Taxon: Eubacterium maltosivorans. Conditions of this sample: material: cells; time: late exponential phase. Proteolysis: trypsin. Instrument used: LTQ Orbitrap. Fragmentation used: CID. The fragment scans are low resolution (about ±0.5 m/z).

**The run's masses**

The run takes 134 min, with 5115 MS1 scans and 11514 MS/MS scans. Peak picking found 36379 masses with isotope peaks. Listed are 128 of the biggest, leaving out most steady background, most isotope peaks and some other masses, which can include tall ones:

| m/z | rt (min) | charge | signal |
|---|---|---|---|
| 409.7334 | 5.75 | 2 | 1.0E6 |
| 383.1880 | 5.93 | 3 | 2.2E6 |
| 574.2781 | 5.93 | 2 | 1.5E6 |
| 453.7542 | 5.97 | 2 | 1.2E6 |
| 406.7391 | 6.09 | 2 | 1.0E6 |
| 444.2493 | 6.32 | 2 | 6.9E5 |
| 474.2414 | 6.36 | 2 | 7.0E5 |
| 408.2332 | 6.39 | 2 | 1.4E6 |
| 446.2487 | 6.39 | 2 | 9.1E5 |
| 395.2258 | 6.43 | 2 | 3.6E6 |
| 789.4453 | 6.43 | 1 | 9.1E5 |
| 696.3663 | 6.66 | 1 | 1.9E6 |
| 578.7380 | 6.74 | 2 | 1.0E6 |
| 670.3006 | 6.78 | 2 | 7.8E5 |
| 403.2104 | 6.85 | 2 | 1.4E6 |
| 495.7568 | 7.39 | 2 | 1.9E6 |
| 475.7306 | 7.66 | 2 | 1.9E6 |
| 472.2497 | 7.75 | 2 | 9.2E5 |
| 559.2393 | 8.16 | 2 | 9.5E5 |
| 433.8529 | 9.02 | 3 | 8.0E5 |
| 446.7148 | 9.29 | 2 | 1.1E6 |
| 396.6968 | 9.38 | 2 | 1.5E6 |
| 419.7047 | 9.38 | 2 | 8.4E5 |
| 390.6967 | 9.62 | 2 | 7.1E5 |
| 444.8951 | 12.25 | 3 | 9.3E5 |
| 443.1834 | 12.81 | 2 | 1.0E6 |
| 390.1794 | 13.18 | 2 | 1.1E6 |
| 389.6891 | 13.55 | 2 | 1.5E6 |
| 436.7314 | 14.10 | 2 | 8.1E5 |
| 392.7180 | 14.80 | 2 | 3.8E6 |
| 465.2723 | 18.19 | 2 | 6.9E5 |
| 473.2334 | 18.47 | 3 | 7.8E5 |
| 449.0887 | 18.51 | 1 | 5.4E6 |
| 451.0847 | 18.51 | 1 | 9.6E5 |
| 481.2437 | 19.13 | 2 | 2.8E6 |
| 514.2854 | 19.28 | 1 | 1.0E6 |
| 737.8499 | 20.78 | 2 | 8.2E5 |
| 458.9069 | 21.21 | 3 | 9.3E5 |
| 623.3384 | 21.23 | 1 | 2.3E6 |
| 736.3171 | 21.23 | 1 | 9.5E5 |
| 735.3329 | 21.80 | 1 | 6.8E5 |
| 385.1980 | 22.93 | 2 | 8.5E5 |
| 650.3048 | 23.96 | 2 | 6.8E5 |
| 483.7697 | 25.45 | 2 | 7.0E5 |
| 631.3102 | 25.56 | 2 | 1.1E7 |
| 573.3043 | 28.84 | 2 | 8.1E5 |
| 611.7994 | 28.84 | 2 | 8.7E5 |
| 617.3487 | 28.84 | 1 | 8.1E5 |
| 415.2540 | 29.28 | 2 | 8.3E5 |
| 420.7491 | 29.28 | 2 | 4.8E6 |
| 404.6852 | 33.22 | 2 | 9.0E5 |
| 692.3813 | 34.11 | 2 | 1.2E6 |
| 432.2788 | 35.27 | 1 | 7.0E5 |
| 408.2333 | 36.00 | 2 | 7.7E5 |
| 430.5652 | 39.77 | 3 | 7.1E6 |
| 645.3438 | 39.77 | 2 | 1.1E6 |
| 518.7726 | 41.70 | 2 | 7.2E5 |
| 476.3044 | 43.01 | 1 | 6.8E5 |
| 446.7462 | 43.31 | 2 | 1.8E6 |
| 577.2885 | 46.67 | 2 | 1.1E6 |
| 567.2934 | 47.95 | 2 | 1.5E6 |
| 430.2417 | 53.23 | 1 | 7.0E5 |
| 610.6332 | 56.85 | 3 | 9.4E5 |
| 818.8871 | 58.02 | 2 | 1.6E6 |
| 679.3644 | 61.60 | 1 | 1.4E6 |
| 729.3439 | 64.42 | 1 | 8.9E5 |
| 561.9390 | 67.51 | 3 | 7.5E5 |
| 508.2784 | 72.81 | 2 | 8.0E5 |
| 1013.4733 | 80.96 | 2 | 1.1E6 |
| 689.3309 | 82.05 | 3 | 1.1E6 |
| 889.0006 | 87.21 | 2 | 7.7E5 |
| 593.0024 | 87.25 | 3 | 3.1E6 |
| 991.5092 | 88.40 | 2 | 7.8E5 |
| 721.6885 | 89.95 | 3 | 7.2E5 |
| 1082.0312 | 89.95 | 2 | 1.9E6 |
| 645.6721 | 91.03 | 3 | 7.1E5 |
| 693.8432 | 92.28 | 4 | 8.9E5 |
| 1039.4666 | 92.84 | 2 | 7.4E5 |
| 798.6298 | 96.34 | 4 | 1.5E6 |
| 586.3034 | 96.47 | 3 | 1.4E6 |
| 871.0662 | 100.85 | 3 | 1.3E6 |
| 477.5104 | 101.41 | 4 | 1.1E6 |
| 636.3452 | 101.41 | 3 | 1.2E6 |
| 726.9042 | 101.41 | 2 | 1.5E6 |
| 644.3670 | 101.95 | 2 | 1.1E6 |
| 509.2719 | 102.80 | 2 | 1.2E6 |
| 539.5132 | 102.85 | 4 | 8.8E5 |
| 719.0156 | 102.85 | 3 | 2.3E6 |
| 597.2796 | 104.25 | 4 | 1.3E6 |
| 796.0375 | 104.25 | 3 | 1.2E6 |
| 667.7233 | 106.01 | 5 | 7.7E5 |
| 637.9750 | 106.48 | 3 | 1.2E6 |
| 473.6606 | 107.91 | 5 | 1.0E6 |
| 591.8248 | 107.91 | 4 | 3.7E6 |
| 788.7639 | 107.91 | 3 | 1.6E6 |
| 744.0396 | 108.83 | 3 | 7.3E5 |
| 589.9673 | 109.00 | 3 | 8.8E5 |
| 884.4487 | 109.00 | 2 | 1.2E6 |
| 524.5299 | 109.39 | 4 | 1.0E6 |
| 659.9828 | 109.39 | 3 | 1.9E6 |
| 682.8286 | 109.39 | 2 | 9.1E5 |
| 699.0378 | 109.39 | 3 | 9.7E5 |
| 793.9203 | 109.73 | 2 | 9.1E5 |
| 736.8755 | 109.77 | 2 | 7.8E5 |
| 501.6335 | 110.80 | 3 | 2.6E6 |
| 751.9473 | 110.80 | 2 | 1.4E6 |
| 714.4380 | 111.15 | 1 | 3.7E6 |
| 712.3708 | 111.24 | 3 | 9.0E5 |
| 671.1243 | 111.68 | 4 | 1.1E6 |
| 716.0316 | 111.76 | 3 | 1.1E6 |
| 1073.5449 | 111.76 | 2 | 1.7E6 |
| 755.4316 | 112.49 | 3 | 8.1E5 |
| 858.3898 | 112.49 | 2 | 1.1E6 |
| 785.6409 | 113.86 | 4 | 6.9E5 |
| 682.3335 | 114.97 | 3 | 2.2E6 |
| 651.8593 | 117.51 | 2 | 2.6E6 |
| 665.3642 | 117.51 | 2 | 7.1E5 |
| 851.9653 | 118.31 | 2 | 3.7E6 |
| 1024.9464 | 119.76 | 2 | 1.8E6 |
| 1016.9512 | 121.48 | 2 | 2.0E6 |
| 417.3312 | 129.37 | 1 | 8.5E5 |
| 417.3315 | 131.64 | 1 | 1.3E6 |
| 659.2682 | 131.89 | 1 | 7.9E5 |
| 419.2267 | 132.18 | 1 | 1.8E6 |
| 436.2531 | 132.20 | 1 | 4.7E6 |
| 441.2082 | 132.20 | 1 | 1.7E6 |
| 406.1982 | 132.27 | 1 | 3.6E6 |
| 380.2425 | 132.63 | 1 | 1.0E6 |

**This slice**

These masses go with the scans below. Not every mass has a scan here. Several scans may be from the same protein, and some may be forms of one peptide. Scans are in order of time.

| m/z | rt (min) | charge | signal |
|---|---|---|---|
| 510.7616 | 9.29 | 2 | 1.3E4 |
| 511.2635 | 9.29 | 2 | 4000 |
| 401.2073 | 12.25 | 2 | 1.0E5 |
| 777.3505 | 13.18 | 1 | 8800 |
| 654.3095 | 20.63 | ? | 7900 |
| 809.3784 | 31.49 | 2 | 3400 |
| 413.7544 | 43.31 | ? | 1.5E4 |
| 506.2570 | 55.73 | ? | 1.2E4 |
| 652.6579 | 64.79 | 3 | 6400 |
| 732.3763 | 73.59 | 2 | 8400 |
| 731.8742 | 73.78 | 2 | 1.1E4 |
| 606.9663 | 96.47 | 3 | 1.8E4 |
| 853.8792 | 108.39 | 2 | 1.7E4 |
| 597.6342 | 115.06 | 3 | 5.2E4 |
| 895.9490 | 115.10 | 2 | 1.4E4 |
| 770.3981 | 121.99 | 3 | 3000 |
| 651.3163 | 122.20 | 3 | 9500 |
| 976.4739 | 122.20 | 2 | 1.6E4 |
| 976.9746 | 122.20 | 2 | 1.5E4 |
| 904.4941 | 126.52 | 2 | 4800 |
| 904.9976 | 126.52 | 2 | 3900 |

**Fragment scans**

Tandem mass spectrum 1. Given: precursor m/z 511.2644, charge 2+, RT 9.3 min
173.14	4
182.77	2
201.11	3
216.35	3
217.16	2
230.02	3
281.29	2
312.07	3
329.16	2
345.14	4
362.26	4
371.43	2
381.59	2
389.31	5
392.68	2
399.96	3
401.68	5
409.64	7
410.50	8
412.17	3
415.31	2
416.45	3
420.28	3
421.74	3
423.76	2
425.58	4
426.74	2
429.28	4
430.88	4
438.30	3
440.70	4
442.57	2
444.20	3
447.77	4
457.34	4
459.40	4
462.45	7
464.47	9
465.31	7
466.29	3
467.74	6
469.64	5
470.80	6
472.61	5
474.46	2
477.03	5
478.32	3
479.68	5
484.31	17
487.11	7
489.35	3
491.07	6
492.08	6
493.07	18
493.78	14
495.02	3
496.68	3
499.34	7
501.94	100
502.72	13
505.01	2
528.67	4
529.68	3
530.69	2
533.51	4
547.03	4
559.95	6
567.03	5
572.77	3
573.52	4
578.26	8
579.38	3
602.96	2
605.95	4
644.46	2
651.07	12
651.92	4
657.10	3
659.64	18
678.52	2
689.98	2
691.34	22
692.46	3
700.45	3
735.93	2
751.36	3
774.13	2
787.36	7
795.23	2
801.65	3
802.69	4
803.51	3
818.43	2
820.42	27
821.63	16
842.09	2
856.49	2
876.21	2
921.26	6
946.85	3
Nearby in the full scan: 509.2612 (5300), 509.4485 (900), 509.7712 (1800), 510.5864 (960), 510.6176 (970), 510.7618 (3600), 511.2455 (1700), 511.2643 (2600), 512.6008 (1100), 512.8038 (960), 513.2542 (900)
Peptide call: VTELSEQSK picked at isotope +1
Certainty: high
Not ruled out: none close
Peaks accounted for: {"501.94": "prec-H2O++", "820.42": "y7", "691.34": "y6", "410.50": "y7++", "578.26": "y5", "787.36": "b7", "173.14": "a2", "345.14": "y3-NH3", "362.26": "y3", "312.07": "b3-H2O", "579.38": "y5 isotope", "692.46": "y6 isotope", "201.11": "b2"}

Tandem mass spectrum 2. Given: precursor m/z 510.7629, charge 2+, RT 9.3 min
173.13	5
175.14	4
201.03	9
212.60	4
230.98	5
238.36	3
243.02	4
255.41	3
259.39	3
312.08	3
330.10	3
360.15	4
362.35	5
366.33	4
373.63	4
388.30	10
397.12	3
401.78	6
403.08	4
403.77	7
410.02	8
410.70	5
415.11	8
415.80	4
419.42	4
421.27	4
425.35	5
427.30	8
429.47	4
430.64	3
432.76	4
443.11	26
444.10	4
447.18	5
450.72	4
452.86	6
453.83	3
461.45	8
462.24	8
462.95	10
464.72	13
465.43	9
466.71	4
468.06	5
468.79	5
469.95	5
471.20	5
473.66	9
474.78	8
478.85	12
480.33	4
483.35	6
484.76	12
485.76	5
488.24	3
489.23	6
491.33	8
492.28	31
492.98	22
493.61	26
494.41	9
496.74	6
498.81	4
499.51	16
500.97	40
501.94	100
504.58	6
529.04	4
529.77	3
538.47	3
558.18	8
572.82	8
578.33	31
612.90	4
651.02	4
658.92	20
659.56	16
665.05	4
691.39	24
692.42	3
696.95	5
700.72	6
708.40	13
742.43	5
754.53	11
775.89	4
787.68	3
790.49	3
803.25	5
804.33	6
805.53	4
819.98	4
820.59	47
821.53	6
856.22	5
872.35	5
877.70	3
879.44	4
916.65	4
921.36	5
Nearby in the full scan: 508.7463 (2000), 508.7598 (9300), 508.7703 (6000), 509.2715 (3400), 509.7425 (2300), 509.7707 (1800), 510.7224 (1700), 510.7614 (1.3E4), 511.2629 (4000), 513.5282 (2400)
Peptide call: VTELSEQSK
Certainty: high
Not ruled out: none close
Peaks accounted for: {"501.94": "prec-H2O++", "820.59": "y7", "578.33": "y5", "443.11": "b4", "691.39": "y6", "659.56": "b6", "201.03": "b2", "491.33": "y4", "821.53": "y7 isotope", "362.35": "y3", "425.35": "b4-H2O", "173.13": "a2", "444.10": "b4 isotope", "312.08": "b3-H2O", "692.42": "y6 isotope", "330.10": "b3"}

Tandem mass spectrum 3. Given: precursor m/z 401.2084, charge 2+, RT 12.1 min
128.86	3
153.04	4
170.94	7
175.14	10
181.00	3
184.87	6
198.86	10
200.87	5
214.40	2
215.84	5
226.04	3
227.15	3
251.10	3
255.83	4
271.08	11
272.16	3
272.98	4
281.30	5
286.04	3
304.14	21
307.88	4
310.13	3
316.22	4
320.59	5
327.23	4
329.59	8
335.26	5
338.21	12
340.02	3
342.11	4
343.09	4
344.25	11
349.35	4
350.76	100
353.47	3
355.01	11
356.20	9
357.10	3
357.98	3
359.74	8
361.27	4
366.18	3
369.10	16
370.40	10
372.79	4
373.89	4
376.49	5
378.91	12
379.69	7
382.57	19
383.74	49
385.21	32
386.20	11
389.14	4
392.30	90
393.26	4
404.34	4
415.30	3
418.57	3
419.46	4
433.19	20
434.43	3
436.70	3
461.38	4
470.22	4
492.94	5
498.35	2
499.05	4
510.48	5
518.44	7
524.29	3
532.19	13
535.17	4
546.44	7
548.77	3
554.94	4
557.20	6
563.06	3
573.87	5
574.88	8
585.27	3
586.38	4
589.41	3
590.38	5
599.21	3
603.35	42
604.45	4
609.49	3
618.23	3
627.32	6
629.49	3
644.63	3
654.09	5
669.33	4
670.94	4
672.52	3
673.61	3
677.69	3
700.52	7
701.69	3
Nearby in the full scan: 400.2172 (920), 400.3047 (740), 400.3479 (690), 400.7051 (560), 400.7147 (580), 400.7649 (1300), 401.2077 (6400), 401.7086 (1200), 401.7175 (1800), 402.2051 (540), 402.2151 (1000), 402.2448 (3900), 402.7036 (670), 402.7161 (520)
Peptide call: TPGLEER
Certainty: high
Not ruled out: none close
Peaks accounted for: {"350.76": "y6++", "392.30": "prec-H2O++", "603.35": "y5", "304.14": "y2", "433.19": "y3", "369.10": "b4", "175.14": "y1", "627.32": "b6", "604.45": "y5 isotope", "585.27": "y5-H2O"}

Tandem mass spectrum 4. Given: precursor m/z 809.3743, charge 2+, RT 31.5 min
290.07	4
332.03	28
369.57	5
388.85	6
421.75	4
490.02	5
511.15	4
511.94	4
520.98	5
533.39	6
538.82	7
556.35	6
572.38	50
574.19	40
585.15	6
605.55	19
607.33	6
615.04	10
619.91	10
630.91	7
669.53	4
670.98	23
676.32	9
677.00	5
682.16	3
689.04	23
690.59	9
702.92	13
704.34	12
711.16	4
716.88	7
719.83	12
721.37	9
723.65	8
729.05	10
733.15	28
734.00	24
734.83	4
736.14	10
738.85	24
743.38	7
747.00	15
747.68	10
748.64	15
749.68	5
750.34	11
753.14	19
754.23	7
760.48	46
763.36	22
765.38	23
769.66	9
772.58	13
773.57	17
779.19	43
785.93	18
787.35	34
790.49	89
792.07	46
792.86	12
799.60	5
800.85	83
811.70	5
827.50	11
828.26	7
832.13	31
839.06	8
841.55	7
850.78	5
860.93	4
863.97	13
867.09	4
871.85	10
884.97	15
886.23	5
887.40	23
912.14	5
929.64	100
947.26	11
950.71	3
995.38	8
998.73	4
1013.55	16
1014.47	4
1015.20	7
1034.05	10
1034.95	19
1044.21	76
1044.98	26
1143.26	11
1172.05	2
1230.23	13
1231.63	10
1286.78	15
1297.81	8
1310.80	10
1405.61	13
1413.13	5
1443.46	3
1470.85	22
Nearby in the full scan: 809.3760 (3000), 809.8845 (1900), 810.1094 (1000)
Peptide call: ANDSSVDPVGAC(pam)VGQK
Certainty: high
Not ruled out: none close
Peaks accounted for: {"929.64": "y9", "1044.21": "y10", "572.38": "y11++", "574.19": "b6", "832.13": "y8", "733.15": "y7", "332.03": "y3", "689.04": "b7", "670.98": "b7-H2O", "1230.23": "y12", "1143.26": "y11", "676.32": "y6", "995.38": "b11-H2O", "716.88": "y14++", "867.09": "b9-H2O", "1443.46": "a15"}

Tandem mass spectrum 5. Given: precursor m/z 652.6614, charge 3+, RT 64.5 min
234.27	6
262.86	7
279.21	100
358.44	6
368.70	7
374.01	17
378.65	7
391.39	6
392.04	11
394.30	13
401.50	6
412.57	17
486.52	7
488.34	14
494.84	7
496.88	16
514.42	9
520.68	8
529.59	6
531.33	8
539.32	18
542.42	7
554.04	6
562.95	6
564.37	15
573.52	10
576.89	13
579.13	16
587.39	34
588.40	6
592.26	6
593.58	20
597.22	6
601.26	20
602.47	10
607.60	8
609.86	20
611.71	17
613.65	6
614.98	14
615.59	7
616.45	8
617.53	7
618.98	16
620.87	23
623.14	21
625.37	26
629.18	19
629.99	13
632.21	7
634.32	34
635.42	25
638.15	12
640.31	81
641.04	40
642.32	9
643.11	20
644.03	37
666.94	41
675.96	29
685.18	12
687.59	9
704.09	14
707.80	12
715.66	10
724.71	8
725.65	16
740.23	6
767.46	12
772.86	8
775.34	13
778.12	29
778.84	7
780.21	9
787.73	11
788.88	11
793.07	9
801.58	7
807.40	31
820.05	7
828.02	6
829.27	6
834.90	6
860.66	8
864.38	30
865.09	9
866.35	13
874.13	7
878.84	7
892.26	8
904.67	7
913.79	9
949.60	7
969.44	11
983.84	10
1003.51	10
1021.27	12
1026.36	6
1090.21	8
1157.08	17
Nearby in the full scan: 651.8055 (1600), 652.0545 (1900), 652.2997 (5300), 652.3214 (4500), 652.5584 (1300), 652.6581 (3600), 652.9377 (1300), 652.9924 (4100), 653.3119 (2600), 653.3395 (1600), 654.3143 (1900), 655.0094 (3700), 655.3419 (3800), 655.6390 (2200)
Peptide call: QVLGDHVEQAGSFVSPER picked at isotope +1
Certainty: fairly high
Not ruled out: Q(deam)VLGDHVEQAGSFVSPER (very low)
Peaks accounted for (best match): {"587.39": "y5", "864.38": "y16++", "675.96": "b13-H2O++", "778.12": "b15++", "609.86": "y17+++", "539.32": "y10++ or b10++", "611.71": "b12++", "488.34": "y4", "576.89": "y16+++", "685.18": "b13++", "949.60": "y9", "588.40": "y5 isotope"}

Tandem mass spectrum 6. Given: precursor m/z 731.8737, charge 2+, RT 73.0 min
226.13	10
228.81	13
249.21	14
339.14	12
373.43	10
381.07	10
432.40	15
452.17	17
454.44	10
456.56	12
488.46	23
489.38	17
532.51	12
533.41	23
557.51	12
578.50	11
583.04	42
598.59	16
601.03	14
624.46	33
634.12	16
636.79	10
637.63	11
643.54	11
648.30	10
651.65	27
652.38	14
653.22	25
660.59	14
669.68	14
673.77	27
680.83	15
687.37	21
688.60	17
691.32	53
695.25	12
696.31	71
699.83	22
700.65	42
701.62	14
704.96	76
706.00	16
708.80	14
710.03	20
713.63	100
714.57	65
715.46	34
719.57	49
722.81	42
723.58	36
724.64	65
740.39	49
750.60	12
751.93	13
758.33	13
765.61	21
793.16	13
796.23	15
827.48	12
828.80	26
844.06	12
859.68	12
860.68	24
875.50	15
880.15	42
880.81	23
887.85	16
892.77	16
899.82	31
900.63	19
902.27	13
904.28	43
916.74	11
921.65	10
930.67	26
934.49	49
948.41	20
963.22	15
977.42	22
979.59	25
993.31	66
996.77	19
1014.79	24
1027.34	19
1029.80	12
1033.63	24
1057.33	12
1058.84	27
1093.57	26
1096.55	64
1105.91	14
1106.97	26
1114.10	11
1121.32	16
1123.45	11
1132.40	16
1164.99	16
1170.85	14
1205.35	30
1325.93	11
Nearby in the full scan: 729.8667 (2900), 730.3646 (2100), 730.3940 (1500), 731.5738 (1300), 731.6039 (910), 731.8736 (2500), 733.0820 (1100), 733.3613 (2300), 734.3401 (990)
Peptide call: EGAVLIDMTTTSPK
Certainty: high
Not ruled out: none close
Peaks accounted for: {"993.31": "y9", "722.81": "prec-H2O++", "880.15": "y8", "583.04": "b6", "1205.35": "y11", "452.17": "b5-H2O", "1132.40": "b11", "634.12": "y6"}

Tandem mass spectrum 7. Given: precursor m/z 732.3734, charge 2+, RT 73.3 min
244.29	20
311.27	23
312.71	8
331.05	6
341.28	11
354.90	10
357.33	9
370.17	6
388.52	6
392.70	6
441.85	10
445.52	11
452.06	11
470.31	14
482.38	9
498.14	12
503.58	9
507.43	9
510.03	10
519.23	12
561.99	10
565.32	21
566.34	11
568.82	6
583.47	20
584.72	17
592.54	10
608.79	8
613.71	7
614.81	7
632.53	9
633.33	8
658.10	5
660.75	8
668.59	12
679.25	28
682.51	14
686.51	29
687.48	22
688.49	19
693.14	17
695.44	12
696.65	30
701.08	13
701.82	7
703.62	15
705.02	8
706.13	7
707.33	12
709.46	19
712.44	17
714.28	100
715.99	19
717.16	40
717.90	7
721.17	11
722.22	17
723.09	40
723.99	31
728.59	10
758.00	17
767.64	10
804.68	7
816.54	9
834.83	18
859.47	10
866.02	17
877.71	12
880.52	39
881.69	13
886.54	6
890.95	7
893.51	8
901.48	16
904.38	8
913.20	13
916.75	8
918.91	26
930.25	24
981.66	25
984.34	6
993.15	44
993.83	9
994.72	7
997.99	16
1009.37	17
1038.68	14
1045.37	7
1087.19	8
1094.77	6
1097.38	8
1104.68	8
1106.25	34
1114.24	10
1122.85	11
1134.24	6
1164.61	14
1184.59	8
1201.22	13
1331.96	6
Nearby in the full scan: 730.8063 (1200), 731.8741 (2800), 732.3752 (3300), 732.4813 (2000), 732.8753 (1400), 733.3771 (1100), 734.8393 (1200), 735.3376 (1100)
Peptide call: EGAVLIDMTTTSPK picked at isotope +1
Certainty: low
Not ruled out: none close
Peaks accounted for: {"993.15": "y9", "723.09": "prec-H2O++", "880.52": "y8", "1106.25": "y10", "930.25": "b9", "565.32": "b6-H2O", "583.47": "b6", "244.29": "y2", "470.31": "b5", "881.69": "y8 isotope", "452.06": "b5-H2O", "357.33": "b4", "331.05": "y3"}

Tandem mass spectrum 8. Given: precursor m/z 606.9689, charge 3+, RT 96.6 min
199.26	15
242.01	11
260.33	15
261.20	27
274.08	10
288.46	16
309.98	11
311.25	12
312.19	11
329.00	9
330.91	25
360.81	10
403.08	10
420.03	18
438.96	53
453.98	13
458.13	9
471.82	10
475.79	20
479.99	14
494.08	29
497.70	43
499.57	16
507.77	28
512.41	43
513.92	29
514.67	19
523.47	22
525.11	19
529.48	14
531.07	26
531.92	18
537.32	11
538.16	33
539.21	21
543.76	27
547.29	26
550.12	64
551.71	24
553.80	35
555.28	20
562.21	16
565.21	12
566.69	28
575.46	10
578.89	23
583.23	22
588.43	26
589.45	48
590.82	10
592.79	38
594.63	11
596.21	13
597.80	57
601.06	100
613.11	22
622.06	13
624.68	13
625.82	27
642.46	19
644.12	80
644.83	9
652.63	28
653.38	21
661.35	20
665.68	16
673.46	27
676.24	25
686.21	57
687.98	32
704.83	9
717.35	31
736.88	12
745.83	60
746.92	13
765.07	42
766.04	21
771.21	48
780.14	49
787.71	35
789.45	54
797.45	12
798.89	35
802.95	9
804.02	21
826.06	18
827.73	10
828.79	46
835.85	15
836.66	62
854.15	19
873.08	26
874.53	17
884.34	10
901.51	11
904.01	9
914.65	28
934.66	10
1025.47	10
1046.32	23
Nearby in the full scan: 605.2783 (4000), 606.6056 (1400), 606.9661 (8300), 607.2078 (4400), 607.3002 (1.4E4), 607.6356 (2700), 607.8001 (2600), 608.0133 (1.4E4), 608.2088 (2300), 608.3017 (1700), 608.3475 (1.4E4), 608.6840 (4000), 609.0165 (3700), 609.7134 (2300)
Peptide call: QLSGEEIADAVMKGENK
Certainty: high
Not ruled out: none close
Peaks accounted for: {"601.06": "prec-H2O+++", "644.12": "b6 or y12-H2O++", "745.83": "y14++", "789.45": "y15++", "438.96": "y8++", "780.14": "b15++", "497.70": "y14+++", "717.35": "y13++", "507.77": "b10++", "261.20": "y2", "588.43": "y11++", "242.01": "b2", "575.46": "y5"}

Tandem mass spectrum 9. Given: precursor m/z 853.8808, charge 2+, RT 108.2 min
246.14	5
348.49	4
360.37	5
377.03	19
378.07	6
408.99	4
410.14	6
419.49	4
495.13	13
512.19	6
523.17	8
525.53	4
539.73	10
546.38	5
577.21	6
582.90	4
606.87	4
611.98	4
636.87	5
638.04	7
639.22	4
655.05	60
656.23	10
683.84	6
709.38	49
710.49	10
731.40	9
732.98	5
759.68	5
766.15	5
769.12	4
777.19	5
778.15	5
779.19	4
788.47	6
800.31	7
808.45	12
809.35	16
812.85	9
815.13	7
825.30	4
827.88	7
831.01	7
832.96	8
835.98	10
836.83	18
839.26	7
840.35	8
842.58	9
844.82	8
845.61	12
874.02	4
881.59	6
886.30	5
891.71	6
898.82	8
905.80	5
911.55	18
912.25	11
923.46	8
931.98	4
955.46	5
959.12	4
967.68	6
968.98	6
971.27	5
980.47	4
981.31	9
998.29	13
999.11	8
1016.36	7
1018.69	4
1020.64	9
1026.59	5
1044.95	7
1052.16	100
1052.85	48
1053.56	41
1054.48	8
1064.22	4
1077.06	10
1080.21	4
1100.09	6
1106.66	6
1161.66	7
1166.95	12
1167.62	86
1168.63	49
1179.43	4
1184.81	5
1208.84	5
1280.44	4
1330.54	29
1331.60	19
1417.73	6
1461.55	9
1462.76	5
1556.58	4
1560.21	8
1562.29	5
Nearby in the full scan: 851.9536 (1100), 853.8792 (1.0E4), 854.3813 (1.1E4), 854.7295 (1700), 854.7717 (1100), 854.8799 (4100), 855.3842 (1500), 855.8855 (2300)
Peptide call: MNMYDPFVYEQAAK
Certainty: high
Not ruled out: none close
Peaks accounted for: {"1052.16": "y9", "1167.62": "y10", "655.05": "b5", "709.38": "y6", "1168.63": "y10 isotope", "1330.54": "y11", "377.03": "b3", "1331.60": "y11 isotope", "998.29": "b8", "808.45": "y7", "845.61": "prec-NH3++", "710.49": "y6 isotope", "656.23": "b5 isotope", "731.40": "y12++", "1461.55": "y12", "981.31": "b8-NH3", "523.17": "b4-NH3", "999.11": "b8 isotope", "638.04": "b5-NH3", "512.19": "a4", "378.07": "b3 isotope", "546.38": "y5", "955.46": "y8", "246.14": "b2", "639.22": "b5-NH3 isotope"}

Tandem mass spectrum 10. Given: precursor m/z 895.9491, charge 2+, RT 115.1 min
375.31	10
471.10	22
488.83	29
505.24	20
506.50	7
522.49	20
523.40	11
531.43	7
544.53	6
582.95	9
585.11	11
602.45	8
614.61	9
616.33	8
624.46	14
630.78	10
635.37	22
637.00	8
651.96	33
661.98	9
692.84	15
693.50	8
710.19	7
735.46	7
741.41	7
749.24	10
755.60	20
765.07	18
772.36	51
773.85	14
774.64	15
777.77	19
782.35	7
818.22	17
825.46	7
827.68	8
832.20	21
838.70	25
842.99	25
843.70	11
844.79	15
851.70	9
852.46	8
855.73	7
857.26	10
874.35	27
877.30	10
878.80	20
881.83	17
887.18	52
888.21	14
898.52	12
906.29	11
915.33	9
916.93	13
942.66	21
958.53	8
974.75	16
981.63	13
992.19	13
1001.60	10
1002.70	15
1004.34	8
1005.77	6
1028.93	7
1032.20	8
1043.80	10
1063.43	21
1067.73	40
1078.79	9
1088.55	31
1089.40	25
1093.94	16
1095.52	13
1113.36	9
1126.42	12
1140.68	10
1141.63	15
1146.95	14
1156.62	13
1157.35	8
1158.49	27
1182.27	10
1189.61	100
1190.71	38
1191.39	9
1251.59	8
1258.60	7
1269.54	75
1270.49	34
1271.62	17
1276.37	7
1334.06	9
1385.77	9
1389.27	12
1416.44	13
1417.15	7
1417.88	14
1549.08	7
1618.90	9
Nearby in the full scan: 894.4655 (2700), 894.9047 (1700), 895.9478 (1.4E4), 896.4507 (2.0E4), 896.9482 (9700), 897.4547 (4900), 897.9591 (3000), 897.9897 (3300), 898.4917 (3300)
Peptide call: MIEDITNMAHIFTVR
Certainty: high
Not ruled out: none close
Peaks accounted for: {"1189.61": "y10", "1269.54": "b11", "887.18": "prec-H2O++", "772.36": "y6", "1190.71": "y10 isotope", "1270.49": "b11 isotope", "651.96": "y11++", "1088.55": "y9", "1089.40": "y9 isotope", "635.37": "y5", "471.10": "b4-H2O", "505.24": "y4-NH3", "773.85": "y13++", "1156.62": "b10", "375.31": "y3", "1251.59": "b11-H2O", "825.46": "y7-H2O"}

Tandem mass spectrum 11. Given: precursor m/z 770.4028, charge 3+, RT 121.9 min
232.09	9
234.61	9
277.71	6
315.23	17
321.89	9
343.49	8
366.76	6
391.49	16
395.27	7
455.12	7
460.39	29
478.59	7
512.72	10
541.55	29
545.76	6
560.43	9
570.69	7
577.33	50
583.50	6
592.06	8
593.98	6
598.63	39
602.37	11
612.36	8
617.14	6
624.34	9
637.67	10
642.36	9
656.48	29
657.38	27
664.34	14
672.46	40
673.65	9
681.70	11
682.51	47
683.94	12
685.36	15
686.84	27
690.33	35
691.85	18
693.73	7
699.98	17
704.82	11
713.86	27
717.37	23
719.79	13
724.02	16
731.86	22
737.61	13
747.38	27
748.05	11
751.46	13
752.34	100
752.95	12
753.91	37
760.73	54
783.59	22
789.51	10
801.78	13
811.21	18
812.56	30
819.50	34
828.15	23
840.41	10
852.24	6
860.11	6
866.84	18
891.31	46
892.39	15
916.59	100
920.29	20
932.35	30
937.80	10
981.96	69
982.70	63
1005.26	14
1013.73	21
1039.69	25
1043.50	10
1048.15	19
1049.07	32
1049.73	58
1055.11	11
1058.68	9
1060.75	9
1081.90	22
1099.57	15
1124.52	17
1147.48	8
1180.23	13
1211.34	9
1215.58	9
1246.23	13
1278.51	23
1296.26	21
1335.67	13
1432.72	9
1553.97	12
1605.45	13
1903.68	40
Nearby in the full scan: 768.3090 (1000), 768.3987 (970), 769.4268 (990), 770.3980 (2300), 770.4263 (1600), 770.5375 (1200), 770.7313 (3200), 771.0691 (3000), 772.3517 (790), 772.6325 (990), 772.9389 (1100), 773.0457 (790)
Peptide call: VIAQDEKPGLYLYELVMDGR
Certainty: high
Not ruled out: none close
Peaks accounted for: {"916.59": "b16++", "981.96": "b17++", "577.33": "y5", "672.46": "y6-H2O", "690.33": "y6", "819.50": "y7", "1049.07": "y18++", "656.48": "b6", "686.84": "y11++", "1039.69": "b18++", "1013.73": "y17++", "699.98": "y18+++", "664.34": "b12++", "560.43": "y5-NH3", "673.65": "y6-H2O isotope", "232.09": "y2", "395.27": "b4-NH3"}

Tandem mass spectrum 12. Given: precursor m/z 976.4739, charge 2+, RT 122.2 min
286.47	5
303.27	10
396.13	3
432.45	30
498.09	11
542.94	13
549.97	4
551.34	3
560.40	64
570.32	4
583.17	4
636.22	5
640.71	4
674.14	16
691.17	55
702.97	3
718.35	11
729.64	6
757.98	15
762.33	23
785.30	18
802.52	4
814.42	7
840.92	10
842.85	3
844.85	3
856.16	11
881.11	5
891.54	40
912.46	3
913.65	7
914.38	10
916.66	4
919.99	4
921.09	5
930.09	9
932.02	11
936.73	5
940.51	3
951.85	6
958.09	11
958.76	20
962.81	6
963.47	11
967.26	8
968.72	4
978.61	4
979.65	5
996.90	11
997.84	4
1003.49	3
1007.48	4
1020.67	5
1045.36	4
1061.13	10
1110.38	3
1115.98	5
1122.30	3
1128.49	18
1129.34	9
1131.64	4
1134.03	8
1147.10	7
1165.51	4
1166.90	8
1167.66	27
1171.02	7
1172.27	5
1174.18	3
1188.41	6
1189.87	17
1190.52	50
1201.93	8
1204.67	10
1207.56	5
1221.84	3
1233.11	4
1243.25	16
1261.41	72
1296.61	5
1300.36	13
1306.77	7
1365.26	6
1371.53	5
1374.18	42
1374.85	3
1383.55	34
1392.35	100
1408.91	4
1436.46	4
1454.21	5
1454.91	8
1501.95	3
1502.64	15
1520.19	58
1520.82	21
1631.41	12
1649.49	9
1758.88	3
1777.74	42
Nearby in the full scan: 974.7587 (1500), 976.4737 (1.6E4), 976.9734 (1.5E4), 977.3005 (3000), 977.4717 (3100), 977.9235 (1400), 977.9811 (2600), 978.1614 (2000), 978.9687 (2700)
Peptide call: GLTLIASEFEEAMQEQR
Certainty: high
Not ruled out: none close
Peaks accounted for: {"1392.35": "b13", "1261.41": "b12", "560.40": "y4", "691.17": "y5", "1190.52": "b11", "1777.74": "b16", "891.54": "y7 or y15++", "1383.55": "y11", "432.45": "y3", "1167.66": "y9", "762.33": "y6", "1520.82": "b14", "785.30": "b8", "674.14": "y5-NH3", "1502.64": "b14-H2O", "498.09": "b5", "914.38": "b9-H2O", "840.92": "y14++", "303.27": "y2", "967.26": "prec-H2O++", "1296.61": "y10", "1436.46": "y12-H2O", "551.34": "b6-H2O", "1003.49": "y8-NH3"}

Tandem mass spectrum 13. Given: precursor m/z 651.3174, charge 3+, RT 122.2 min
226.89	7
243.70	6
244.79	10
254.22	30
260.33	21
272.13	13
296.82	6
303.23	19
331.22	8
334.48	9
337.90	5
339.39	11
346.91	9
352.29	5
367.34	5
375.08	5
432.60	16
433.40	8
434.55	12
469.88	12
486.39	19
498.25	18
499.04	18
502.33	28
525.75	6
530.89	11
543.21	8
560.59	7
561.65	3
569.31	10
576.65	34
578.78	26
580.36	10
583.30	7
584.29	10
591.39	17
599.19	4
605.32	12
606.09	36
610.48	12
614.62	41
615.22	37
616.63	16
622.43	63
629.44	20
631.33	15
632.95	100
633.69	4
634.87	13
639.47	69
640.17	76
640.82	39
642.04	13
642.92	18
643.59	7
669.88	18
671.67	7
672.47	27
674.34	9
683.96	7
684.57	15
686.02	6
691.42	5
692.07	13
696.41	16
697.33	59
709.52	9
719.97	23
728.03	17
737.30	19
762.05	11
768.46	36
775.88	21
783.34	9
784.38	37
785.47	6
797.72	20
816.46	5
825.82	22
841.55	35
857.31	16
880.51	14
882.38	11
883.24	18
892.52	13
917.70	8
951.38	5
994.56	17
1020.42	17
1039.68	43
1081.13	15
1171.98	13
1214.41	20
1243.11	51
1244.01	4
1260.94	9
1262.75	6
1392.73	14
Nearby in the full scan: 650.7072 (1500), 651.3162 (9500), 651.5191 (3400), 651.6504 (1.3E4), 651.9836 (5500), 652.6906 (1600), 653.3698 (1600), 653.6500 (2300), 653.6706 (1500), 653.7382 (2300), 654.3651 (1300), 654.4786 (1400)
The same neutral mass as scan 12, in a different charge state and at about the same time. Shared peaks include that scan's b5, b13, y2 and y5.
Peptide call: GLTLIASEFEEAMQEQR
Certainty: high
Not ruled out: none close
Peaks accounted for: {"622.43": "b12-H2O++", "697.33": "b13++", "784.38": "y13++", "254.22": "b3-H2O", "825.82": "b15++", "303.23": "y2", "498.25": "b5", "728.03": "y12++", "1020.42": "y8", "631.33": "b12++", "880.51": "b16-H2O++", "1392.73": "b13", "272.13": "b3", "569.31": "b6", "584.29": "y9++", "674.34": "y5-NH3", "543.21": "y4-NH3", "691.42": "y5", "816.46": "b15-H2O++", "367.34": "b4-H2O"}

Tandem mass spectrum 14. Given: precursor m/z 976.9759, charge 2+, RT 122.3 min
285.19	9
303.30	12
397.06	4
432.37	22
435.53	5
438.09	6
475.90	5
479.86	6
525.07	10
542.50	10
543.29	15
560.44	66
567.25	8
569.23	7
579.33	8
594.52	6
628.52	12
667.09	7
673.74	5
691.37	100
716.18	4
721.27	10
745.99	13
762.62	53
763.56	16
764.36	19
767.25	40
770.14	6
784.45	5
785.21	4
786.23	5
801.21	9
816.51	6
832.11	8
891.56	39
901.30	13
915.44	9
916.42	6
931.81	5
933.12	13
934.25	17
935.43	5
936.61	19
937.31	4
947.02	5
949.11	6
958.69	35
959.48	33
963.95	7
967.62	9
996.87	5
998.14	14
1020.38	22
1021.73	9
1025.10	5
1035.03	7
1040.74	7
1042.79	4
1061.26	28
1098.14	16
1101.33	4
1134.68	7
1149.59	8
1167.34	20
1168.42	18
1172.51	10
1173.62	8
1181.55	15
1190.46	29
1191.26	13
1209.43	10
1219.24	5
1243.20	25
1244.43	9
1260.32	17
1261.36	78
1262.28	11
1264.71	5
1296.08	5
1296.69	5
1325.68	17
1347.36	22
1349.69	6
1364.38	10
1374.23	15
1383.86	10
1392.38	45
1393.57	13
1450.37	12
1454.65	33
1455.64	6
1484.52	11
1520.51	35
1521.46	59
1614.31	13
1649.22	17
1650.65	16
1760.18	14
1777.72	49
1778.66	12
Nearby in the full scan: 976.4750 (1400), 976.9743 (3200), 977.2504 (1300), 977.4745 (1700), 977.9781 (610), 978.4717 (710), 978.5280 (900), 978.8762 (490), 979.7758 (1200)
Peptide call: GLTLIASEFEEAMQEQR picked at isotope +1
Certainty: high
Not ruled out: none close
Peaks accounted for: {"691.37": "y5", "1261.36": "b12", "560.44": "y4", "762.62": "y6", "1777.72": "b16", "1392.38": "b13", "767.25": "b8-H2O", "891.56": "y15++ or y7", "1520.51": "b14", "1454.65": "y12", "1190.46": "b11", "1061.26": "b10", "432.37": "y3", "1020.38": "y8", "1167.34": "y9", "1168.42": "y9 isotope", "763.56": "y6 isotope", "1393.57": "b13 isotope", "1191.26": "b11 isotope", "1778.66": "b16 isotope", "303.30": "y2", "1262.28": "b12 isotope", "1172.51": "b11-H2O", "285.19": "y2-H2O", "967.62": "prec-H2O++", "1173.62": "b11-H2O isotope", "569.23": "b6", "1455.64": "y12 isotope", "784.45": "y13++"}

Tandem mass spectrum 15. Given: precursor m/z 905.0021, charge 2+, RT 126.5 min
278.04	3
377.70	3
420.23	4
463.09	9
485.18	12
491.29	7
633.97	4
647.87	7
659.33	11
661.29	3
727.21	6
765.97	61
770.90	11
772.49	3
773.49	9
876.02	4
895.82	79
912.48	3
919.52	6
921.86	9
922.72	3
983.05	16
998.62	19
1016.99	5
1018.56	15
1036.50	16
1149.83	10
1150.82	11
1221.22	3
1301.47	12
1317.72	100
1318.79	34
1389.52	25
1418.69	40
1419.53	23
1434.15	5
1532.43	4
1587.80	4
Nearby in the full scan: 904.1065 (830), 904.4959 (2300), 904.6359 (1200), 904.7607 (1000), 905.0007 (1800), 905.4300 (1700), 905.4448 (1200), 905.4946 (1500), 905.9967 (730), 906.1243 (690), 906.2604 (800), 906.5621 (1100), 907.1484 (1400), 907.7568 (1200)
Peptide call: YIITPAIFDILENTGK picked at isotope +1
Certainty: high
Not ruled out: none close
Peaks accounted for: {"1317.72": "y12", "895.82": "prec-H2O++", "1418.69": "y13", "1318.79": "y12 isotope", "1419.53": "y13 isotope", "1036.50": "y9", "1018.56": "y9-H2O", "659.33": "b6", "491.29": "b4", "919.52": "b8", "1587.80": "b14-NH3", "772.49": "b7", "661.29": "y6"}

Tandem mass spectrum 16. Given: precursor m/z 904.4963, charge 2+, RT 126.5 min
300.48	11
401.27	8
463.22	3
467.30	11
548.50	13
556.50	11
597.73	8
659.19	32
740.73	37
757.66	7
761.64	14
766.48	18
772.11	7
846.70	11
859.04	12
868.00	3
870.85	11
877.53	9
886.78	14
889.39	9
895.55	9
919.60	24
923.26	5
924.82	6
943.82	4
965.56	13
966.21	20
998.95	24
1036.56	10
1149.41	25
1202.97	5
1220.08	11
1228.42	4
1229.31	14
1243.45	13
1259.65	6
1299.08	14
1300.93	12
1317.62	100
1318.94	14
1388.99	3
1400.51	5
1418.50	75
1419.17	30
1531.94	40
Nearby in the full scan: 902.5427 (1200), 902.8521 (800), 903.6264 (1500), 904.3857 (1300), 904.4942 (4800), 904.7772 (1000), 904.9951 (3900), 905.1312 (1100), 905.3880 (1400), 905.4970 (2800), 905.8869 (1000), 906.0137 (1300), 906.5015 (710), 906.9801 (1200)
Peptide call: YIITPAIFDILENTGK
Certainty: fairly high
Not ruled out: none close
Peaks accounted for: {"1317.62": "y12", "1418.50": "y13", "1531.94": "y14", "659.19": "b6", "1149.41": "y10", "919.60": "b8", "766.48": "y14++", "548.50": "y5", "1036.56": "y9", "895.55": "prec-H2O++", "889.39": "y8", "401.27": "y4-H2O", "463.22": "a4"}

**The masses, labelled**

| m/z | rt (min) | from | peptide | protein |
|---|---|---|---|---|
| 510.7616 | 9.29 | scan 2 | VTELSEQSK | alaS |
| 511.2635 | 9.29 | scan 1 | VTELSEQSK picked at isotope +1 | alaS |
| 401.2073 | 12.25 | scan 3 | TPGLEER | galU |
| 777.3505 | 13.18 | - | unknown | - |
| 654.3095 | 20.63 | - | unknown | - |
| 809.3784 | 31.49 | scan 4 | ANDSSVDPVGAC(pam)VGQK | nusA |
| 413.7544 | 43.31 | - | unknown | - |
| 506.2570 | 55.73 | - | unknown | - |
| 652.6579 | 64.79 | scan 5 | QVLGDHVEQAGSFVSPER picked at isotope +1 | alaS |
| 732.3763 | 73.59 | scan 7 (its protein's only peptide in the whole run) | EGAVLIDMTTTSPK picked at isotope +1 (only a guess) | NAD(P)-dependent oxidoreductase (A0A4V1GMH1), if the peptide is right (rests on one peptide) |
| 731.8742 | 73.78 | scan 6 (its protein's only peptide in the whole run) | EGAVLIDMTTTSPK | NAD(P)-dependent oxidoreductase (A0A4V1GMH1) (rests on one peptide) |
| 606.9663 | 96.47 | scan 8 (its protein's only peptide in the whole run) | QLSGEEIADAVMKGENK | 2-oxoacid:acceptor oxidoreductase subunit alpha (A0A4P9CBB2) (rests on one peptide) |
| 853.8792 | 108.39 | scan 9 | MNMYDPFVYEQAAK | DUF1015 domain-containing protein (A0A4P9CDU8) |
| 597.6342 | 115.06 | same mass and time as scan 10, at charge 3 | MIEDITNMAHIFTVR | galU |
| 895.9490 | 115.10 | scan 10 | MIEDITNMAHIFTVR | galU |
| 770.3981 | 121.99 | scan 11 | VIAQDEKPGLYLYELVMDGR | DUF1015 domain-containing protein (A0A4P9CDU8) |
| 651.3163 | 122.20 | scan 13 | GLTLIASEFEEAMQEQR | alaS |
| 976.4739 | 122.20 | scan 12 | GLTLIASEFEEAMQEQR | alaS |
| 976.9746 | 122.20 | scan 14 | GLTLIASEFEEAMQEQR picked at isotope +1 | alaS |
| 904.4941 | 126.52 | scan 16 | YIITPAIFDILENTGK | galU |
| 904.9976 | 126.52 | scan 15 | YIITPAIFDILENTGK picked at isotope +1 | galU |

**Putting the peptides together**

- Scans 1, 2, 5, 12, 13 and 14: 3 peptides of Alanine--tRNA ligase (alaS, A0A4P9C9H6). These scans cover residues 412-428, 578-595 and 734-742 of its 879 residues.
- Scans 3, 10, 15 and 16: 3 peptides of UTP--glucose-1-phosphate uridylyltransferase (galU, A0A4P9CAI6). These scans cover residues 88-102, 207-222 and 272-278 of its 290 residues.
- Scans 9 and 11: 2 peptides of DUF1015 domain-containing protein (CPZ25_016595, A0A4P9CDU8). These scans cover residues 58-71 and 81-100 of its 413 residues.